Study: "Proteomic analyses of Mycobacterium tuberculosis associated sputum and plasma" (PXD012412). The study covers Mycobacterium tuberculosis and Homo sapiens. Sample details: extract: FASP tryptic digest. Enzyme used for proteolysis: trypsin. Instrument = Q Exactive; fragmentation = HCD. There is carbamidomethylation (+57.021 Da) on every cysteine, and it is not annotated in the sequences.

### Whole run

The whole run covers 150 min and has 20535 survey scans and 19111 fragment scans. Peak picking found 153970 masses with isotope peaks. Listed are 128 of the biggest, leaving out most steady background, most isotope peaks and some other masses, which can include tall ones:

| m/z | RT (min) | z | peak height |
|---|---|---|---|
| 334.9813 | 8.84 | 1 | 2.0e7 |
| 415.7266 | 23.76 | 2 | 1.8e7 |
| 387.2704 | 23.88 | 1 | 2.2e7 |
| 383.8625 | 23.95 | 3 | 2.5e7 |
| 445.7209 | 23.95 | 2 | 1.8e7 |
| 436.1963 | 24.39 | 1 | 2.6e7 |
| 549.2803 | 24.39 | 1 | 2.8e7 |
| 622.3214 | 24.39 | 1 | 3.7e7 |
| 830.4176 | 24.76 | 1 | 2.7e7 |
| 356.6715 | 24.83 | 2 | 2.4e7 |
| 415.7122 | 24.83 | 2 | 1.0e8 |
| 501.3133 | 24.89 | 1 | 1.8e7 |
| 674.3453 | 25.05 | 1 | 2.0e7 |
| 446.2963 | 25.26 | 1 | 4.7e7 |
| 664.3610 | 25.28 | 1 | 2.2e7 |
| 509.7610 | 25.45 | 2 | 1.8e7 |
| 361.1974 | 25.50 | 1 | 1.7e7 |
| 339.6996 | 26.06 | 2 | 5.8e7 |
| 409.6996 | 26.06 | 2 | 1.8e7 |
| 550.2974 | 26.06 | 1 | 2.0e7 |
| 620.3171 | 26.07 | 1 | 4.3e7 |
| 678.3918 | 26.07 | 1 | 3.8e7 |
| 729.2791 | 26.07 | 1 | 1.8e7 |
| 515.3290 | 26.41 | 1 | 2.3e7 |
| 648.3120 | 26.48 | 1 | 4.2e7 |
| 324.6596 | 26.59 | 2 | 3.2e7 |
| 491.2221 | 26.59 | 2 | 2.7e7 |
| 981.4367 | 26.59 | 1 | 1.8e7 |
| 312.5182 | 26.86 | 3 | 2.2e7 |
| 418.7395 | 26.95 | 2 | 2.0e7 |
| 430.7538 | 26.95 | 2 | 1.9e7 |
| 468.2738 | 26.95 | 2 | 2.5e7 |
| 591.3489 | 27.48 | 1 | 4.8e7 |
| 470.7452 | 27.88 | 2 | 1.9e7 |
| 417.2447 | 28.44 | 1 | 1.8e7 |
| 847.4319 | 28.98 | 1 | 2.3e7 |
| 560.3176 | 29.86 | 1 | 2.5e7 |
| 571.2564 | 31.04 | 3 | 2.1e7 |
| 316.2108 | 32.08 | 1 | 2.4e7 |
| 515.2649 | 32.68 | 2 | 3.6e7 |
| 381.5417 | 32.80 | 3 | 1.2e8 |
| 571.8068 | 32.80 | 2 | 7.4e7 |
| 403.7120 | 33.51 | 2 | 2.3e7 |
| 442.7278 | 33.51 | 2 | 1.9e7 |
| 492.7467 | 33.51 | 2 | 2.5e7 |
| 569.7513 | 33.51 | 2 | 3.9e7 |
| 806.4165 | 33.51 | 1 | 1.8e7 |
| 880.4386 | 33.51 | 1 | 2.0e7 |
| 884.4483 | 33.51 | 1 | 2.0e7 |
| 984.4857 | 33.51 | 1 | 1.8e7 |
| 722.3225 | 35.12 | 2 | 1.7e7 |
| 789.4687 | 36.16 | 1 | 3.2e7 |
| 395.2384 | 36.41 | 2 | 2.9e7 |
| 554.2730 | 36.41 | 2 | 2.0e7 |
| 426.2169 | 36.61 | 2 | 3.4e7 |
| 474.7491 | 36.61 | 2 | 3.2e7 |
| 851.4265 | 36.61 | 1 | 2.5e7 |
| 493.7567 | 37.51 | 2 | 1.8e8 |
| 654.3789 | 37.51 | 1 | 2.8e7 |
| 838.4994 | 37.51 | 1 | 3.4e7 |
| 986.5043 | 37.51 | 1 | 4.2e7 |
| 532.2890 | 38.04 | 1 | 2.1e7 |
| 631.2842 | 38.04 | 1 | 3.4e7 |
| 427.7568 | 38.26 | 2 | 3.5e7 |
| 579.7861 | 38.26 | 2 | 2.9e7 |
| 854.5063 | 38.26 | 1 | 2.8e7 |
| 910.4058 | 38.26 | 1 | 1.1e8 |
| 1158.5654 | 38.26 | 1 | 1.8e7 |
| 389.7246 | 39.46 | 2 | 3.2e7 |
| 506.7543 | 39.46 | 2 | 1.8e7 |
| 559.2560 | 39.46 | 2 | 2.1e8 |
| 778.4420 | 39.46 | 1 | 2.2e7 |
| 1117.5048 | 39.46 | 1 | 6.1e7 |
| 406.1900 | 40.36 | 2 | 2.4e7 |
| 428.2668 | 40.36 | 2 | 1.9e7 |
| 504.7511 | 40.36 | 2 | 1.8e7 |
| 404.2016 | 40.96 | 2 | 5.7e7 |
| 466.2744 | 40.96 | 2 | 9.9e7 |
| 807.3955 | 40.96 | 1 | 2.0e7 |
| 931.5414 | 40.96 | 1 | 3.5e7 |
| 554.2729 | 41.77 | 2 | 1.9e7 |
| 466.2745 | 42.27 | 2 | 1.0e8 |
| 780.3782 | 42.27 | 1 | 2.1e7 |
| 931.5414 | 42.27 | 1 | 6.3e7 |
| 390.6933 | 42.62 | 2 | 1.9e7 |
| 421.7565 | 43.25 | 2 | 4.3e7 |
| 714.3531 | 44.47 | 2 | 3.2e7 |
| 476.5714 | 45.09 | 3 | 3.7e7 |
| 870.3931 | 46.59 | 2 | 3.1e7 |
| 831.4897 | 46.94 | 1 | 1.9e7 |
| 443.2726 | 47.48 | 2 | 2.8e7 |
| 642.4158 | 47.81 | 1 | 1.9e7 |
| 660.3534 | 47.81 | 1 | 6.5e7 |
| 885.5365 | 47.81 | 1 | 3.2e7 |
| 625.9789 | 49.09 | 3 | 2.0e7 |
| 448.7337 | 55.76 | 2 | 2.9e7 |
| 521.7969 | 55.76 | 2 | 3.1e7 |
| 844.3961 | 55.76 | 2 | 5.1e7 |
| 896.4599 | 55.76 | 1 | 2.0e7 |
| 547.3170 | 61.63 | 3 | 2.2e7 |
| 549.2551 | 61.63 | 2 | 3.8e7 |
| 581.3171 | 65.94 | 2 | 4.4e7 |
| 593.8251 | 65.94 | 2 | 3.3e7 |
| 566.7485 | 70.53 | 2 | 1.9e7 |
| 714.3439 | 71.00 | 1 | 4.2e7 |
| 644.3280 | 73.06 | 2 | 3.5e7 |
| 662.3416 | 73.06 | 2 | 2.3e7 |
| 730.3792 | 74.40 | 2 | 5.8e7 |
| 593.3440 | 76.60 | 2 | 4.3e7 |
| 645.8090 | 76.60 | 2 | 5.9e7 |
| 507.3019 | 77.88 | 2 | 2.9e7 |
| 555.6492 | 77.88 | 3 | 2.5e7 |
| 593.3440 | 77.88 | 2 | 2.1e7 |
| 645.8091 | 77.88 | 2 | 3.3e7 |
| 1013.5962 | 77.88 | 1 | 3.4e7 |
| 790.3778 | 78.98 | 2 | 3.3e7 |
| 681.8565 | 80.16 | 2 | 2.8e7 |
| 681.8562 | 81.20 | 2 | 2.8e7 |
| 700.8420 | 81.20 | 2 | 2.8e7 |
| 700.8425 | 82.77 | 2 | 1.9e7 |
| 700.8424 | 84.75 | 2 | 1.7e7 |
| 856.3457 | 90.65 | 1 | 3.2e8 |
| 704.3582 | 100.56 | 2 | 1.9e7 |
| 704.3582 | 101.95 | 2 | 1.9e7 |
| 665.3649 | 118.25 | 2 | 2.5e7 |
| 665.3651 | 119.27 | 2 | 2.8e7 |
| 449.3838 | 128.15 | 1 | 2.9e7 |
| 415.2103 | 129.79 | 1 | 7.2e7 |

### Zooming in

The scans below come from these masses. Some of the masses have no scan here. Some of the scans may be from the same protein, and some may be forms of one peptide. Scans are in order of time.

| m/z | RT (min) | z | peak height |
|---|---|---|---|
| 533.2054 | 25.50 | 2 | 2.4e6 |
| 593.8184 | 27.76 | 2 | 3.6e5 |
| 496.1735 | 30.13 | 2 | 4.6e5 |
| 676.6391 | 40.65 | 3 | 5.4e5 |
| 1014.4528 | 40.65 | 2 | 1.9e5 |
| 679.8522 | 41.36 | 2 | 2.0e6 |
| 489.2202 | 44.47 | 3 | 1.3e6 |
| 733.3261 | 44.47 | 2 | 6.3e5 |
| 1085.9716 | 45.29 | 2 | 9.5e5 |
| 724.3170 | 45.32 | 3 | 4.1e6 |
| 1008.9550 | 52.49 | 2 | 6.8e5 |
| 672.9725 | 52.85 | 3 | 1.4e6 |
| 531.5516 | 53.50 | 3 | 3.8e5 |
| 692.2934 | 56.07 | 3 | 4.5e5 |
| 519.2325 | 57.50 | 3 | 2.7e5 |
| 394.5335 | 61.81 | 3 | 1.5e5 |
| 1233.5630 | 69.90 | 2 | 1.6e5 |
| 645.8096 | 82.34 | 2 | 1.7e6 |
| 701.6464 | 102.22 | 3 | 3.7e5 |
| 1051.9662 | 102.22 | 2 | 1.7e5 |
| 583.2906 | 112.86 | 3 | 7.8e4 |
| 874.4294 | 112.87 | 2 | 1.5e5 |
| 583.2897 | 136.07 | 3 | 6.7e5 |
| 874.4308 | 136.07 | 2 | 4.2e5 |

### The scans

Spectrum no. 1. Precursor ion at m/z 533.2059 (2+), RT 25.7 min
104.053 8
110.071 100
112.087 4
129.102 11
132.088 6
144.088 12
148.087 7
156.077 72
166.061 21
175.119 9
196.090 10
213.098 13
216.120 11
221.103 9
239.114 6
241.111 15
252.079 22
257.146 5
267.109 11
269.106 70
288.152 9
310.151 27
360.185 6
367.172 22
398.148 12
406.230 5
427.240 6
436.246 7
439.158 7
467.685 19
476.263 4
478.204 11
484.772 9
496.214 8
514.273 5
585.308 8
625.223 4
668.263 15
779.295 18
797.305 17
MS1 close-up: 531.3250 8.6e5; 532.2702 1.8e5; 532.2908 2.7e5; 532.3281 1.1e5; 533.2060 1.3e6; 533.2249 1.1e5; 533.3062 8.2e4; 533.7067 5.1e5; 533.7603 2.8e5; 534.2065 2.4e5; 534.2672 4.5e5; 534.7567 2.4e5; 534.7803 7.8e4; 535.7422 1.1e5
Peaks accounted for: [(156.077, "y1+ +H"), (213.098, "y2+ +G"), (310.151, "y3+ +P"), (367.172, "y4+ +G"), (496.214, "y5+ +E"), (668.263, "y7+ +GD"), (797.305, "y8+ +E"), (467.685, "y9++ +H"), (269.106, "b2+ +MH"), (398.148, "b3+ +E"), (478.204, "y5-H2O+"), (779.295, "y8-H2O+"), (241.111, "a2+"), (239.114, "int HE-CO"), (267.109, "int HE"), (439.158, "int HEGD"), (104.053, "immonium M"), (110.071, "immonium H")]
Possible sequences: {"MHEGDEGPGH": 0.99}
From: Protein S100-A9 (S100A9, P06702)

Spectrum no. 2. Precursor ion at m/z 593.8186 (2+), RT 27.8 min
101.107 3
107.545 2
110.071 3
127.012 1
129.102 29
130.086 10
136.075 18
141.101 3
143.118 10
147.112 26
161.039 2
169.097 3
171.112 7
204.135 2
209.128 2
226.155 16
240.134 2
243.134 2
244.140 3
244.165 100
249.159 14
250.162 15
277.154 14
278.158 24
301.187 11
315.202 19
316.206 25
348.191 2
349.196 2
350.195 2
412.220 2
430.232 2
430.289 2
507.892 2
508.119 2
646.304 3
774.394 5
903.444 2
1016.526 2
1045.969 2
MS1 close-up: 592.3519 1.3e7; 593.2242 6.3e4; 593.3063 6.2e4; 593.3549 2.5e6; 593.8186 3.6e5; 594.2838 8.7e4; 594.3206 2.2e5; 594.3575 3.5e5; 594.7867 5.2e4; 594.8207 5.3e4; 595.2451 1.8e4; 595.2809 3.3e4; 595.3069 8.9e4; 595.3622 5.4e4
Peaks accounted for: [(147.112, "y1+ +K"), (204.135, "y2+ +G"), (301.187, "y3+ +P"), (430.232, "y4+ +E"), (646.304, "y6+ +TD"), (774.394, "y7+ +K"), (903.444, "y8+ +E"), (1016.526, "y9+ +L"), (171.112, "b2+ +AV"), (129.102, "y1-H2O+"), (130.086, "y1-NH3+"), (412.220, "y4-H2O+"), (143.118, "a2+"), (101.107, "immonium K")]
Possible sequences: {"AVLEKTDEPGK": 0.99}
From: Lipocalin-1 (LCN1, P31025)

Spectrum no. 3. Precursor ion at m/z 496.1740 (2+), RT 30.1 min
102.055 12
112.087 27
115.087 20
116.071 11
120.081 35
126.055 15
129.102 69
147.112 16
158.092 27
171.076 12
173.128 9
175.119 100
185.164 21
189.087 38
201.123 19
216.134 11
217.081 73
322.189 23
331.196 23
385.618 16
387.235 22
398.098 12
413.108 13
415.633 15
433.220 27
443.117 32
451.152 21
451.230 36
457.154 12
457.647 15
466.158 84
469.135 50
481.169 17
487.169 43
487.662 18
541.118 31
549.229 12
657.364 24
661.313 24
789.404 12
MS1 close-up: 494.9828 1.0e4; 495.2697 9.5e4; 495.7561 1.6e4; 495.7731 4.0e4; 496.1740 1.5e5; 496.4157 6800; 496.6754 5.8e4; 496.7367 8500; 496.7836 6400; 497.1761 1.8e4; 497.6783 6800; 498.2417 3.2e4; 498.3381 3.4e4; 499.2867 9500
Peaks accounted for: [(175.119, "y1+ +R"), (322.189, "y2+ +F"), (451.230, "y3+ +E"), (541.118, "b5+"), (158.092, "y1-NH3+"), (433.220, "y3-H2O+"), (549.229, "y4-NH3+"), (415.633, "y6-NH3++"), (487.169, "prec-H2O++"), (487.662, "prec-NH3++"), (102.055, "immonium E"), (112.087, "immonium R-NH3"), (120.081, "immonium F")]
Possible sequences: {"SGNEDEFR and a calcium ion in place of two protons (+37.947 Da), position not fixed by the fragments": 0.30}
From: Alpha-amylase 1A (AMY1A, P0DUB6) (or a close relative), if the peptide is right

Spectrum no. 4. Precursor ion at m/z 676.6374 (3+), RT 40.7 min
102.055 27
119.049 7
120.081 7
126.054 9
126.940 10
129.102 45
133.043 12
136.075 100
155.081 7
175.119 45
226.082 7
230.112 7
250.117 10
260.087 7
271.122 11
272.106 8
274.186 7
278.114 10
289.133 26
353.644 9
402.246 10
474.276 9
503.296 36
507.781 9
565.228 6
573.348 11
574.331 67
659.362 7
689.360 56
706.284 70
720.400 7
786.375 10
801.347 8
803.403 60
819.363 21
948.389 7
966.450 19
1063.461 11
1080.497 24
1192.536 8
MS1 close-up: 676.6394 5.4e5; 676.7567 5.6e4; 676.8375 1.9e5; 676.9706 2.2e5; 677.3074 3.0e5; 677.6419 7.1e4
Peaks accounted for: [(175.119, "y1+ +R"), (274.186, "y2+ +V"), (402.246, "y3+ +Q"), (503.296, "y4+ +T"), (574.331, "y5+ +A"), (689.360, "y6+ +D"), (803.403, "y7+ +N"), (966.450, "y8+ +Y"), (1080.497, "y9+ +N"), (289.133, "b2+ +CK"), (706.284, "b7+"), (353.644, "b7++"), (819.363, "b8+ +I"), (786.375, "y7-NH3+"), (1192.536, "y10-NH3+"), (271.122, "b2-H2O+"), (272.106, "b2-NH3+"), (801.347, "b8-H2O+"), (133.043, "a1+"), (230.112, "int TQ"), (250.117, "int NY-CO"), (260.087, "int SGD"), (278.114, "int NY"), (102.055, "immonium E"), (136.075, "immonium Y")]
Possible sequences: {"CKTGSGDIENYNDATQVR": 0.98}
From: Alpha-amylase 1A (AMY1A, P0DUB6) (or a close relative)

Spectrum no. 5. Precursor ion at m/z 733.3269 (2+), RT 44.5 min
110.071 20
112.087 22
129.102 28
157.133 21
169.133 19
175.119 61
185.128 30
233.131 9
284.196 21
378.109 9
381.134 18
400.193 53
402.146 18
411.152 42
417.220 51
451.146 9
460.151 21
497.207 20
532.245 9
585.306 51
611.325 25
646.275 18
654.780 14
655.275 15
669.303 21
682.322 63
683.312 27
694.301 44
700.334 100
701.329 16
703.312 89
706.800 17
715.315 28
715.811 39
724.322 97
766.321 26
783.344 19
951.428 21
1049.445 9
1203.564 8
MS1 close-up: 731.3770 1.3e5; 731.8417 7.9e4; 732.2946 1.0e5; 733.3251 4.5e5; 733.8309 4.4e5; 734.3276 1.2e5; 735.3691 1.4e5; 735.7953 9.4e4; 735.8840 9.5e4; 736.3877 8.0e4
Peaks accounted for: [(175.119, "y1+ +R"), (417.220, "y3+ +NQ"), (532.245, "y4+ +D"), (669.303, "y5+ +H"), (783.344, "y6+ +N"), (185.128, "b2+ +AL"), (284.196, "b3+ +V"), (683.312, "b6+ +FVD[Cation:Ca]"), (1049.445, "b9+ +NHD"), (646.275, "b11++ +NQ"), (400.193, "y3-NH3+"), (766.321, "y6-NH3+"), (460.151, "y7-NH3++"), (157.133, "a2+"), (724.322, "prec-H2O++"), (110.071, "immonium H"), (112.087, "immonium R-NH3")]
Possible sequences: {"ALVFVDNHDNQR with a calcium ion in place of two protons (+37.947 Da) (unlocalised)": 0.90}
From: Alpha-amylase 1A (AMY1A, P0DUB6) (or a close relative)

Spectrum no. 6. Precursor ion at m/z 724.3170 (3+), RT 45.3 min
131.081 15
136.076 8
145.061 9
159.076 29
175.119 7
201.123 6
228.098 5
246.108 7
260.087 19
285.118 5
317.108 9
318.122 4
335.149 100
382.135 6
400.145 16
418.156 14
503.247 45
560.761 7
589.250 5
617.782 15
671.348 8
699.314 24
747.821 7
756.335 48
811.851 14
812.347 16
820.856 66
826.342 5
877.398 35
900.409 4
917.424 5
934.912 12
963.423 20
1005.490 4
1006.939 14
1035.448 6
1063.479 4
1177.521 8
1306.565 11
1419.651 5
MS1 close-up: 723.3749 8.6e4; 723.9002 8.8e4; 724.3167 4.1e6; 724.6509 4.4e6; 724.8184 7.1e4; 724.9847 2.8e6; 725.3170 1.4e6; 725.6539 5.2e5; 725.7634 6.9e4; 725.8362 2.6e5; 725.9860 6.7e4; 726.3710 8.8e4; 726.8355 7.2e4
Peaks accounted for: [(175.119, "y1+ +R"), (335.149, "y2+ +C"), (1005.490, "y8+"), (503.247, "y8++"), (560.761, "y9++ +D"), (617.782, "y10++ +N"), (699.314, "y11++ +Y"), (756.335, "y12++ +N"), (820.856, "y13++ +E"), (877.398, "y14++ +I"), (934.912, "y15++ +D"), (963.423, "y16++ +G"), (1006.939, "y17++ +S"), (1035.448, "y18++ +G"), (159.076, "b2+ +TG"), (246.108, "b3+ +S"), (418.156, "b5+ +GD"), (318.122, "y2-NH3+"), (589.250, "y4-NH3+"), (917.424, "y7-NH3+"), (747.821, "y12-NH3++"), (811.851, "y13-H2O++"), (812.347, "y13-NH3++"), (228.098, "b3-H2O+"), (285.118, "b4-H2O+"), (400.145, "b5-H2O+"), (131.081, "a2+"), (145.061, "int GS"), (260.087, "int SGD"), (317.108, "int GSGD"), (136.076, "immonium Y")]
Possible sequences: {"TGSGDIENYNDATQVRDCR": 0.99}
From: Alpha-amylase 1A (AMY1A, P0DUB6) (or a close relative)

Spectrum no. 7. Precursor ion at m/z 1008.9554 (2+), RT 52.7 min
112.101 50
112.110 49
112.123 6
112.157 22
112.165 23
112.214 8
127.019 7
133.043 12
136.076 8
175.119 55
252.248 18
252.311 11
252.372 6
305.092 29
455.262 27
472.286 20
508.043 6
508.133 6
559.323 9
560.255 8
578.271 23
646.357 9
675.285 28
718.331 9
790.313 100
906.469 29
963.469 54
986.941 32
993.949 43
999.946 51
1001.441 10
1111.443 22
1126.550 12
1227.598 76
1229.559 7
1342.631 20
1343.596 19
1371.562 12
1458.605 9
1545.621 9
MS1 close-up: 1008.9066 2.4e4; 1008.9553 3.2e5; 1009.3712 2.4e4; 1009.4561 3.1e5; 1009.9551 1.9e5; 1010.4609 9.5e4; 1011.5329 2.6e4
Peaks accounted for: [(175.119, "y1+ +R"), (472.286, "y4+ +PSL"), (559.323, "y5+ +S"), (646.357, "y6+ +S"), (906.469, "y8+ +PY"), (1126.550, "y10+ +YG"), (1227.598, "y11+ +T"), (1342.631, "y12+ +D"), (305.092, "b3+ +SGC"), (560.255, "b5+ +VR"), (675.285, "b6+ +D"), (790.313, "b7+ +D"), (1111.443, "b10+ +TYG"), (1371.562, "b12+ +PY"), (1458.605, "b13+ +S"), (1545.621, "b14+ +S"), (455.262, "y4-NH3+"), (999.946, "prec-H2O++"), (133.043, "immonium C(cam)"), (136.076, "immonium Y")]
Possible sequences: {"SGCVRDDTYGPYSSPSLR": 0.99}
From: Scavenger receptor cysteine-rich domain-containing protein DMBT1 (DMBT1, Q9UGM3)

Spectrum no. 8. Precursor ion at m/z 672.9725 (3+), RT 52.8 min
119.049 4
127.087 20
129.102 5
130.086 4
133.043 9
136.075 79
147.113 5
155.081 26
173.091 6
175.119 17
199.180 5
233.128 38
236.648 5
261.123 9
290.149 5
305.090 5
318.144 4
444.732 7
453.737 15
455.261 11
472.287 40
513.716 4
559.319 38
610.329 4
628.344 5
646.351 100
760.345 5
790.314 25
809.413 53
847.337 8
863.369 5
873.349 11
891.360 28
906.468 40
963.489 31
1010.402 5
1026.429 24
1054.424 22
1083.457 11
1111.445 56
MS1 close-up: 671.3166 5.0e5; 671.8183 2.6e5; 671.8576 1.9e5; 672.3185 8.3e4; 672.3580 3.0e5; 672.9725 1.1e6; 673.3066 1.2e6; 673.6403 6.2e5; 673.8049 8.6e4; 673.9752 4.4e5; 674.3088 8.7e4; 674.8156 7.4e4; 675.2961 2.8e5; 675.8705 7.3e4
Same neutral mass as scan 7, in a different charge state and at about the same time. Shared peaks include that scan's b3+, b7+, b10+, y1+, y4+, y5+, y6+ and y8+.
Peaks accounted for: [(175.119, "y1+ +R"), (472.287, "y4+ +PSL"), (236.648, "y4++"), (559.319, "y5+ +S"), (646.351, "y6+ +S"), (809.413, "y7+ +Y"), (906.468, "y8+ +P"), (453.737, "y8++"), (963.489, "y9+ +G"), (305.090, "b3+ +SGC"), (790.314, "b7+"), (891.360, "b8+ +T"), (1054.424, "b9+ +Y"), (1111.445, "b10+ +G"), (455.261, "y4-NH3+"), (628.344, "y6-H2O+"), (444.732, "y8-H2O++"), (873.349, "b8-H2O+"), (863.369, "a8+"), (1026.429, "a9+"), (1083.457, "a10+"), (127.087, "int GP-CO"), (155.081, "int GP"), (233.128, "int PY-CO"), (261.123, "int PY"), (318.144, "int YGP"), (133.043, "immonium C(cam)"), (136.075, "immonium Y")]
Possible sequences: {"SGCVRDDTYGPYSSPSLR": 0.99}
From: Scavenger receptor cysteine-rich domain-containing protein DMBT1 (DMBT1, Q9UGM3)

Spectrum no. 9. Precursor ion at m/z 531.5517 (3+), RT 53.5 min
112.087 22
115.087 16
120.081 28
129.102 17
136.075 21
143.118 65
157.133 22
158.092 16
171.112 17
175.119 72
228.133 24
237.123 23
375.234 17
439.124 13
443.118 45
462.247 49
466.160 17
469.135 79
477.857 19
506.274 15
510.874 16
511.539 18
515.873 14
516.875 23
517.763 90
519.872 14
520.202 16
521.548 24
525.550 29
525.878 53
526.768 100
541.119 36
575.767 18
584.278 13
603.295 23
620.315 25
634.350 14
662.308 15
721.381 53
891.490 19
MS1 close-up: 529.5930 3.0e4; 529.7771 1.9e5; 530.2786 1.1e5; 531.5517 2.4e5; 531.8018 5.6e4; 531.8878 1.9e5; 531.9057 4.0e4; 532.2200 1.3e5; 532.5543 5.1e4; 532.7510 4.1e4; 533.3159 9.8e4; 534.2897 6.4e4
Peaks accounted for: [(175.119, "y1+ +R"), (375.234, "y3+ +VT"), (506.274, "y4+ +M"), (620.315, "y5+ +N"), (462.247, "y7++ +FR"), (526.768, "y8++ +E"), (584.278, "y9++ +D"), (541.119, "b5+"), (158.092, "y1-NH3+"), (603.295, "y5-NH3+"), (517.763, "y8-H2O++"), (575.767, "y9-NH3++"), (525.550, "prec-H2O+++"), (525.878, "prec-NH3+++"), (112.087, "immonium R-NH3"), (120.081, "immonium F")]
Possible sequences: {"SGNEDEFRNMVTR with a calcium ion in place of two protons (+37.947 Da) (unlocalised)": 0.90}
From: Alpha-amylase 1A (AMY1A, P0DUB6) (or a close relative)

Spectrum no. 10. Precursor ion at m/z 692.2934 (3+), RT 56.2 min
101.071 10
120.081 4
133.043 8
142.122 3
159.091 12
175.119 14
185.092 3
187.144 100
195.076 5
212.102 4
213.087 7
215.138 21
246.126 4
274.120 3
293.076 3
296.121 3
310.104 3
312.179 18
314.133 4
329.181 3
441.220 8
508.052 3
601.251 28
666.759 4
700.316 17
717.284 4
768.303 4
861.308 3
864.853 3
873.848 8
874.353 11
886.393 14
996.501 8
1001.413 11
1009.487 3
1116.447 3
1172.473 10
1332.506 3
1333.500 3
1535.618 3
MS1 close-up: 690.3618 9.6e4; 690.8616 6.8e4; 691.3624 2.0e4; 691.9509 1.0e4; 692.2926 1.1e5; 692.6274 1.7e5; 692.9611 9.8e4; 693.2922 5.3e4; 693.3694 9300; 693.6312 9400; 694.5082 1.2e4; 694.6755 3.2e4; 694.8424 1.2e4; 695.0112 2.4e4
Peaks accounted for: [(175.119, "y1+ +R"), (312.179, "y2+ +H"), (441.220, "y3+ +E"), (601.251, "y4+ +C"), (700.316, "y5+ +V"), (886.393, "y6+ +W"), (1001.413, "y7+ +D"), (1172.473, "y9+ +GN"), (1332.506, "y10+ +C"), (666.759, "y10++"), (717.284, "y11++ +T"), (873.848, "y14++ +PDT"), (215.138, "b2+ +TI"), (329.181, "b3+ +N"), (864.853, "y14-H2O++"), (187.144, "a2+"), (185.092, "int PD-CO"), (212.102, "int NP"), (213.087, "int PD"), (296.121, "int PDT-H2O"), (314.133, "int PDT"), (133.043, "immonium C(cam)"), (159.091, "immonium W"), (874.353, "y14++ isotope"), (1333.500, "y10+ isotope")]
Possible sequences: {"TINPDTTCGNDWVCEHR": 0.99}
From: Alpha-amylase 1A (AMY1A, P0DUB6) (or a close relative)

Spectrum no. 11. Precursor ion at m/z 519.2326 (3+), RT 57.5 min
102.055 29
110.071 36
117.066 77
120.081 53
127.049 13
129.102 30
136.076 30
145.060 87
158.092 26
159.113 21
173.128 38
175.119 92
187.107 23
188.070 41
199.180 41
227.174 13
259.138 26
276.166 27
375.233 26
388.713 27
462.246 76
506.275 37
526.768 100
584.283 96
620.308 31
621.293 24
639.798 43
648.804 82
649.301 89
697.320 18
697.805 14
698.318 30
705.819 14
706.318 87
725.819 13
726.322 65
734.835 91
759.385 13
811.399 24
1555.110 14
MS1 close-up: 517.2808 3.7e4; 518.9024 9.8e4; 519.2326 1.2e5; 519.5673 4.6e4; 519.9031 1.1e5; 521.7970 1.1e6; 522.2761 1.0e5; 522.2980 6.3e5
Compared with scan 9, this peptide measures about 36.96 Da lighter. Shared peaks include that scan's y1+, y3+, y4+, y7++, y8++ and y9++.
Peaks accounted for: [(175.119, "y1+ +R"), (276.166, "y2+ +T"), (375.233, "y3+ +V"), (506.275, "y4+ +M"), (388.713, "y6++ +RN"), (462.246, "y7++ +F"), (526.768, "y8++ +E"), (584.283, "y9++ +D"), (648.804, "y10++ +E"), (706.318, "y11++ +N[Deamidated]"), (734.835, "y12++ +G"), (145.060, "b2+ +SG"), (158.092, "y1-NH3+"), (259.138, "y2-NH3+"), (759.385, "y6-NH3+"), (639.798, "y10-H2O++"), (697.805, "y11-NH3++"), (725.819, "y12-H2O++"), (127.049, "b2-H2O+"), (117.066, "a2+"), (102.055, "immonium E"), (120.081, "immonium F"), (649.301, "y10++ isotope")]
Possible sequences: {"SGN[Deamidated]EDEFRNMVTR": 0.98}
From: Alpha-amylase 1A (AMY1A, P0DUB6) (or a close relative)

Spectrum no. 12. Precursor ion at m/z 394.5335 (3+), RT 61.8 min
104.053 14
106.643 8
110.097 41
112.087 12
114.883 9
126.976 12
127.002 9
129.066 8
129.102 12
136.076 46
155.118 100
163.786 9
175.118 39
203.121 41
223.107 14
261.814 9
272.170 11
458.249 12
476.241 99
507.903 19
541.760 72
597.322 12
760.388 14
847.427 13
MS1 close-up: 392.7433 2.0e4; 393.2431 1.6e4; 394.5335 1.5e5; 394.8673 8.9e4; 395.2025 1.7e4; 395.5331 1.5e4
Peaks accounted for: [(175.118, "y1+ +R"), (272.170, "y2+ +P"), (458.249, "y3+ +W"), (476.241, "y7++"), (541.760, "y8++ +M"), (597.322, "y4-NH3+"), (760.388, "y5-NH3+"), (203.121, "a2+"), (104.053, "immonium M"), (112.087, "immonium R-NH3"), (136.076, "immonium Y")]
Possible sequences: {"VMSSYRWPR": 0.99}
From: Alpha-amylase 1A (AMY1A, P0DUB6) (or a close relative)

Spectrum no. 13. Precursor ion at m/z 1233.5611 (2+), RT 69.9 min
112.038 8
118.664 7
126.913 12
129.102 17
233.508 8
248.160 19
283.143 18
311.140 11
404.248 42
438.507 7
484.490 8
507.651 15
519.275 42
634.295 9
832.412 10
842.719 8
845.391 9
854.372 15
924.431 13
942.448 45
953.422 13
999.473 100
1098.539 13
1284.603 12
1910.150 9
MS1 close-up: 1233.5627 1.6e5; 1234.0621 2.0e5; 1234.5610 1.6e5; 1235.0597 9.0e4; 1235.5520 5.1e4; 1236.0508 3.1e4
Peaks accounted for: [(248.160, "y2+ +TK"), (404.248, "y4+ +GV"), (519.275, "y5+ +N[Deamidated]"), (634.295, "y6+ +D"), (845.391, "y8+ +PN"), (942.448, "y9+ +P"), (999.473, "y10+ +G"), (1098.539, "y11+ +V"), (1284.603, "y12+ +W"), (311.140, "b2+ +YF"), (854.372, "b7+"), (953.422, "b8+ +V"), (129.102, "y1-H2O+"), (924.431, "y9-H2O+"), (283.143, "a2+")]
Possible sequences: {"YFENGKDVNDWVGPPNDN[Deamidated]GVTK": 0.99}
From: Alpha-amylase 1A (AMY1A, P0DUB6)

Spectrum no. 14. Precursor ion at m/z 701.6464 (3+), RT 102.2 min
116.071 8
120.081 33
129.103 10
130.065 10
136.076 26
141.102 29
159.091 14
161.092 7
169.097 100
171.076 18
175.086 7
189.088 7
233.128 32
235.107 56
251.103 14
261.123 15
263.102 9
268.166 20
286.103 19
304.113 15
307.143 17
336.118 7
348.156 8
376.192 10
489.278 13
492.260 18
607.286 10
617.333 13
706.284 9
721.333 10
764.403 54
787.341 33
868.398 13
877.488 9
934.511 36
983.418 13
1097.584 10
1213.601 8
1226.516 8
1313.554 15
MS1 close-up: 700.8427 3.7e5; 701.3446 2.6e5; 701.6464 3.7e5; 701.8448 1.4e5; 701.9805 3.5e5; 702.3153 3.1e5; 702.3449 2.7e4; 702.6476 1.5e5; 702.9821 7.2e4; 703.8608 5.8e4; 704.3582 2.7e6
Peaks accounted for: [(307.143, "y2+ +CK"), (492.260, "y4+ +GK"), (607.286, "y5+ +D"), (721.333, "y6+ +N"), (868.398, "y7+ +F"), (983.418, "y8+ +D"), (1226.516, "y10+ +GW"), (1313.554, "y11+ +S"), (787.341, "y13++ +PY"), (263.102, "b2+ +DF"), (129.103, "y1-H2O+"), (235.107, "a2+"), (268.166, "int PAV"), (348.156, "int PYS"), (706.284, "int PYSGWD"), (120.081, "immonium F"), (136.076, "immonium Y"), (159.091, "immonium W")]
Possible sequences: {"DFPAVPYSGWDFNDGKCK": 0.99}
From: Alpha-amylase 1A (AMY1A, P0DUB6) (or a close relative)

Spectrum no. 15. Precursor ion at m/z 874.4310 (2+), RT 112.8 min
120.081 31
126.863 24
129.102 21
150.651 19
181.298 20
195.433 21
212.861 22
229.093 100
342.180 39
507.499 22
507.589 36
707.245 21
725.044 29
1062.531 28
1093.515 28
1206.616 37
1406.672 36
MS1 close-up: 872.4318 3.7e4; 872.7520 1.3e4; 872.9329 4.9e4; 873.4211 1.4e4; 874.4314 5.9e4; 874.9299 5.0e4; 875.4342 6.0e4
Peaks accounted for: [(1093.515, "y10+"), (1206.616, "y11+ +L"), (1406.672, "y13+ +EA"), (229.093, "b2+ +NN"), (342.180, "b3+ +L"), (120.081, "immonium F")]
Possible sequences: {"NNLEALEDFEKAAGAR": 0.90}
From: Lipocalin-1 (LCN1, P31025) (or a close relative)

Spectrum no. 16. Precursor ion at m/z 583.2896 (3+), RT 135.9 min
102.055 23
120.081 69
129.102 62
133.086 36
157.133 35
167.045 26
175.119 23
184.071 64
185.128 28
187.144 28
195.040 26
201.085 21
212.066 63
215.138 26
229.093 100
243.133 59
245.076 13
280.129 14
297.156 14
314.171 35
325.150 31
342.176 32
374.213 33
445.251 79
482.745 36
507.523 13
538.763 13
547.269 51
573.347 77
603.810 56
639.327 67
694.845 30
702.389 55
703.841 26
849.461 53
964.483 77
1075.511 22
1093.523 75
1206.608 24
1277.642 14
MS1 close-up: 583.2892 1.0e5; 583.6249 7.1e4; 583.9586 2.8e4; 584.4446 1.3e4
Same neutral mass as scan 15, at another charge, but 23 min later. Shared peaks include that scan's b2+, b3+, y10+ and y11+.
Peaks accounted for: [(175.119, "y1+ +R"), (374.213, "y4+ +AGA"), (445.251, "y5+ +A"), (573.347, "y6+ +K"), (702.389, "y7+ +E"), (849.461, "y8+ +F"), (964.483, "y9+ +D"), (482.745, "y9++"), (1093.523, "y10+ +E"), (547.269, "y10++"), (1206.608, "y11+ +L"), (603.810, "y11++"), (1277.642, "y12+ +A"), (639.327, "y12++"), (703.841, "y13++ +E"), (229.093, "b2+ +NN"), (342.176, "b3+ +L"), (1075.511, "y10-H2O+"), (694.845, "y13-H2O++"), (212.066, "b2-NH3+"), (325.150, "b3-NH3+"), (157.133, "int AL-CO"), (185.128, "int AL"), (201.085, "int EA"), (215.138, "int LE-CO"), (243.133, "int LE"), (245.076, "int ED"), (314.171, "int LEA"), (102.055, "immonium E"), (120.081, "immonium F")]
Possible sequences: {"NNLEALEDFEKAAGAR": 0.99}
From: Lipocalin-1 (LCN1, P31025) (or a close relative)

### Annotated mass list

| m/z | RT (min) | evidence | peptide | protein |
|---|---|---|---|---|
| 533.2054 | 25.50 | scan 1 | MHEGDEGPGH | S100A9 |
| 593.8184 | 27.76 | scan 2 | AVLEKTDEPGK | LCN1 |
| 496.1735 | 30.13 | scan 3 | SGNEDEFR + a calcium ion in place of two protons (+37.947 Da) (site open) (only a guess) | AMY1A (or a close relative), if the peptide is right |
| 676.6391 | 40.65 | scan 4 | CKTGSGDIENYNDATQVR | AMY1A (or a close relative) |
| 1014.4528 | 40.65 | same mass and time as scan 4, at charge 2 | CKTGSGDIENYNDATQVR | AMY1A (or a close relative) |
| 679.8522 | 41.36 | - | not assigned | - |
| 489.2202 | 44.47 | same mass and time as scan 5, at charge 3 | ALVFVDNHDNQR with a calcium ion in place of two protons (+37.947 Da) (unlocalised) | AMY1A (or a close relative) |
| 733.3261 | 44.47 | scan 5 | ALVFVDNHDNQR with a calcium ion in place of two protons (+37.947 Da) (unlocalised) | AMY1A (or a close relative) |
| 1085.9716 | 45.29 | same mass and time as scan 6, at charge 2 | TGSGDIENYNDATQVRDCR | AMY1A (or a close relative) |
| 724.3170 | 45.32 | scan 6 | TGSGDIENYNDATQVRDCR | AMY1A (or a close relative) |
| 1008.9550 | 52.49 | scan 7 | SGCVRDDTYGPYSSPSLR | DMBT1 |
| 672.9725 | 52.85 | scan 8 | SGCVRDDTYGPYSSPSLR | DMBT1 |
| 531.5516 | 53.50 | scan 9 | SGNEDEFRNMVTR and a calcium ion in place of two protons (+37.947 Da), position not fixed by the fragments | AMY1A (or a close relative) |
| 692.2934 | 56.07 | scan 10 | TINPDTTCGNDWVCEHR | AMY1A (or a close relative) |
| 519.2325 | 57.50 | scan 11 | SGN[Deamidated]EDEFRNMVTR | AMY1A (or a close relative) |
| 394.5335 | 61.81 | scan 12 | VMSSYRWPR | AMY1A (or a close relative) |
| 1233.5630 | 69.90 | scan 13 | YFENGKDVNDWVGPPNDN[Deamidated]GVTK | AMY1A |
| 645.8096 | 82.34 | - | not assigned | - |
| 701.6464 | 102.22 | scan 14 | DFPAVPYSGWDFNDGKCK | AMY1A (or a close relative) |
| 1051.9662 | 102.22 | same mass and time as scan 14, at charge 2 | DFPAVPYSGWDFNDGKCK | AMY1A (or a close relative) |
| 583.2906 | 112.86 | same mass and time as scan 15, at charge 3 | NNLEALEDFEKAAGAR | LCN1 (or a close relative) |
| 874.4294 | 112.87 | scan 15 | NNLEALEDFEKAAGAR | LCN1 (or a close relative) |
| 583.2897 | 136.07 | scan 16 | NNLEALEDFEKAAGAR | LCN1 (or a close relative) |
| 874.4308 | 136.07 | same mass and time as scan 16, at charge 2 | NNLEALEDFEKAAGAR | LCN1 (or a close relative) |

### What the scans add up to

- Scans 2, 15 and 16: 2 peptides of Lipocalin-1 (LCN1, P31025). These scans cover residues 84-94 and 140-155 of its 176 residues. 1 of the peptides could also come from a close relative.
- Scans 4, 5, 6, 9, 10, 11, 12, 13 and 14: 8 peptides of Alpha-amylase 1A (AMY1A, P0DUB6). These scans cover residues 88-100, 140-176, 307-318, 353-383 and 386-402 of its 511 residues. 7 of the peptides could also come from a close relative. Scan 3 may belong here too.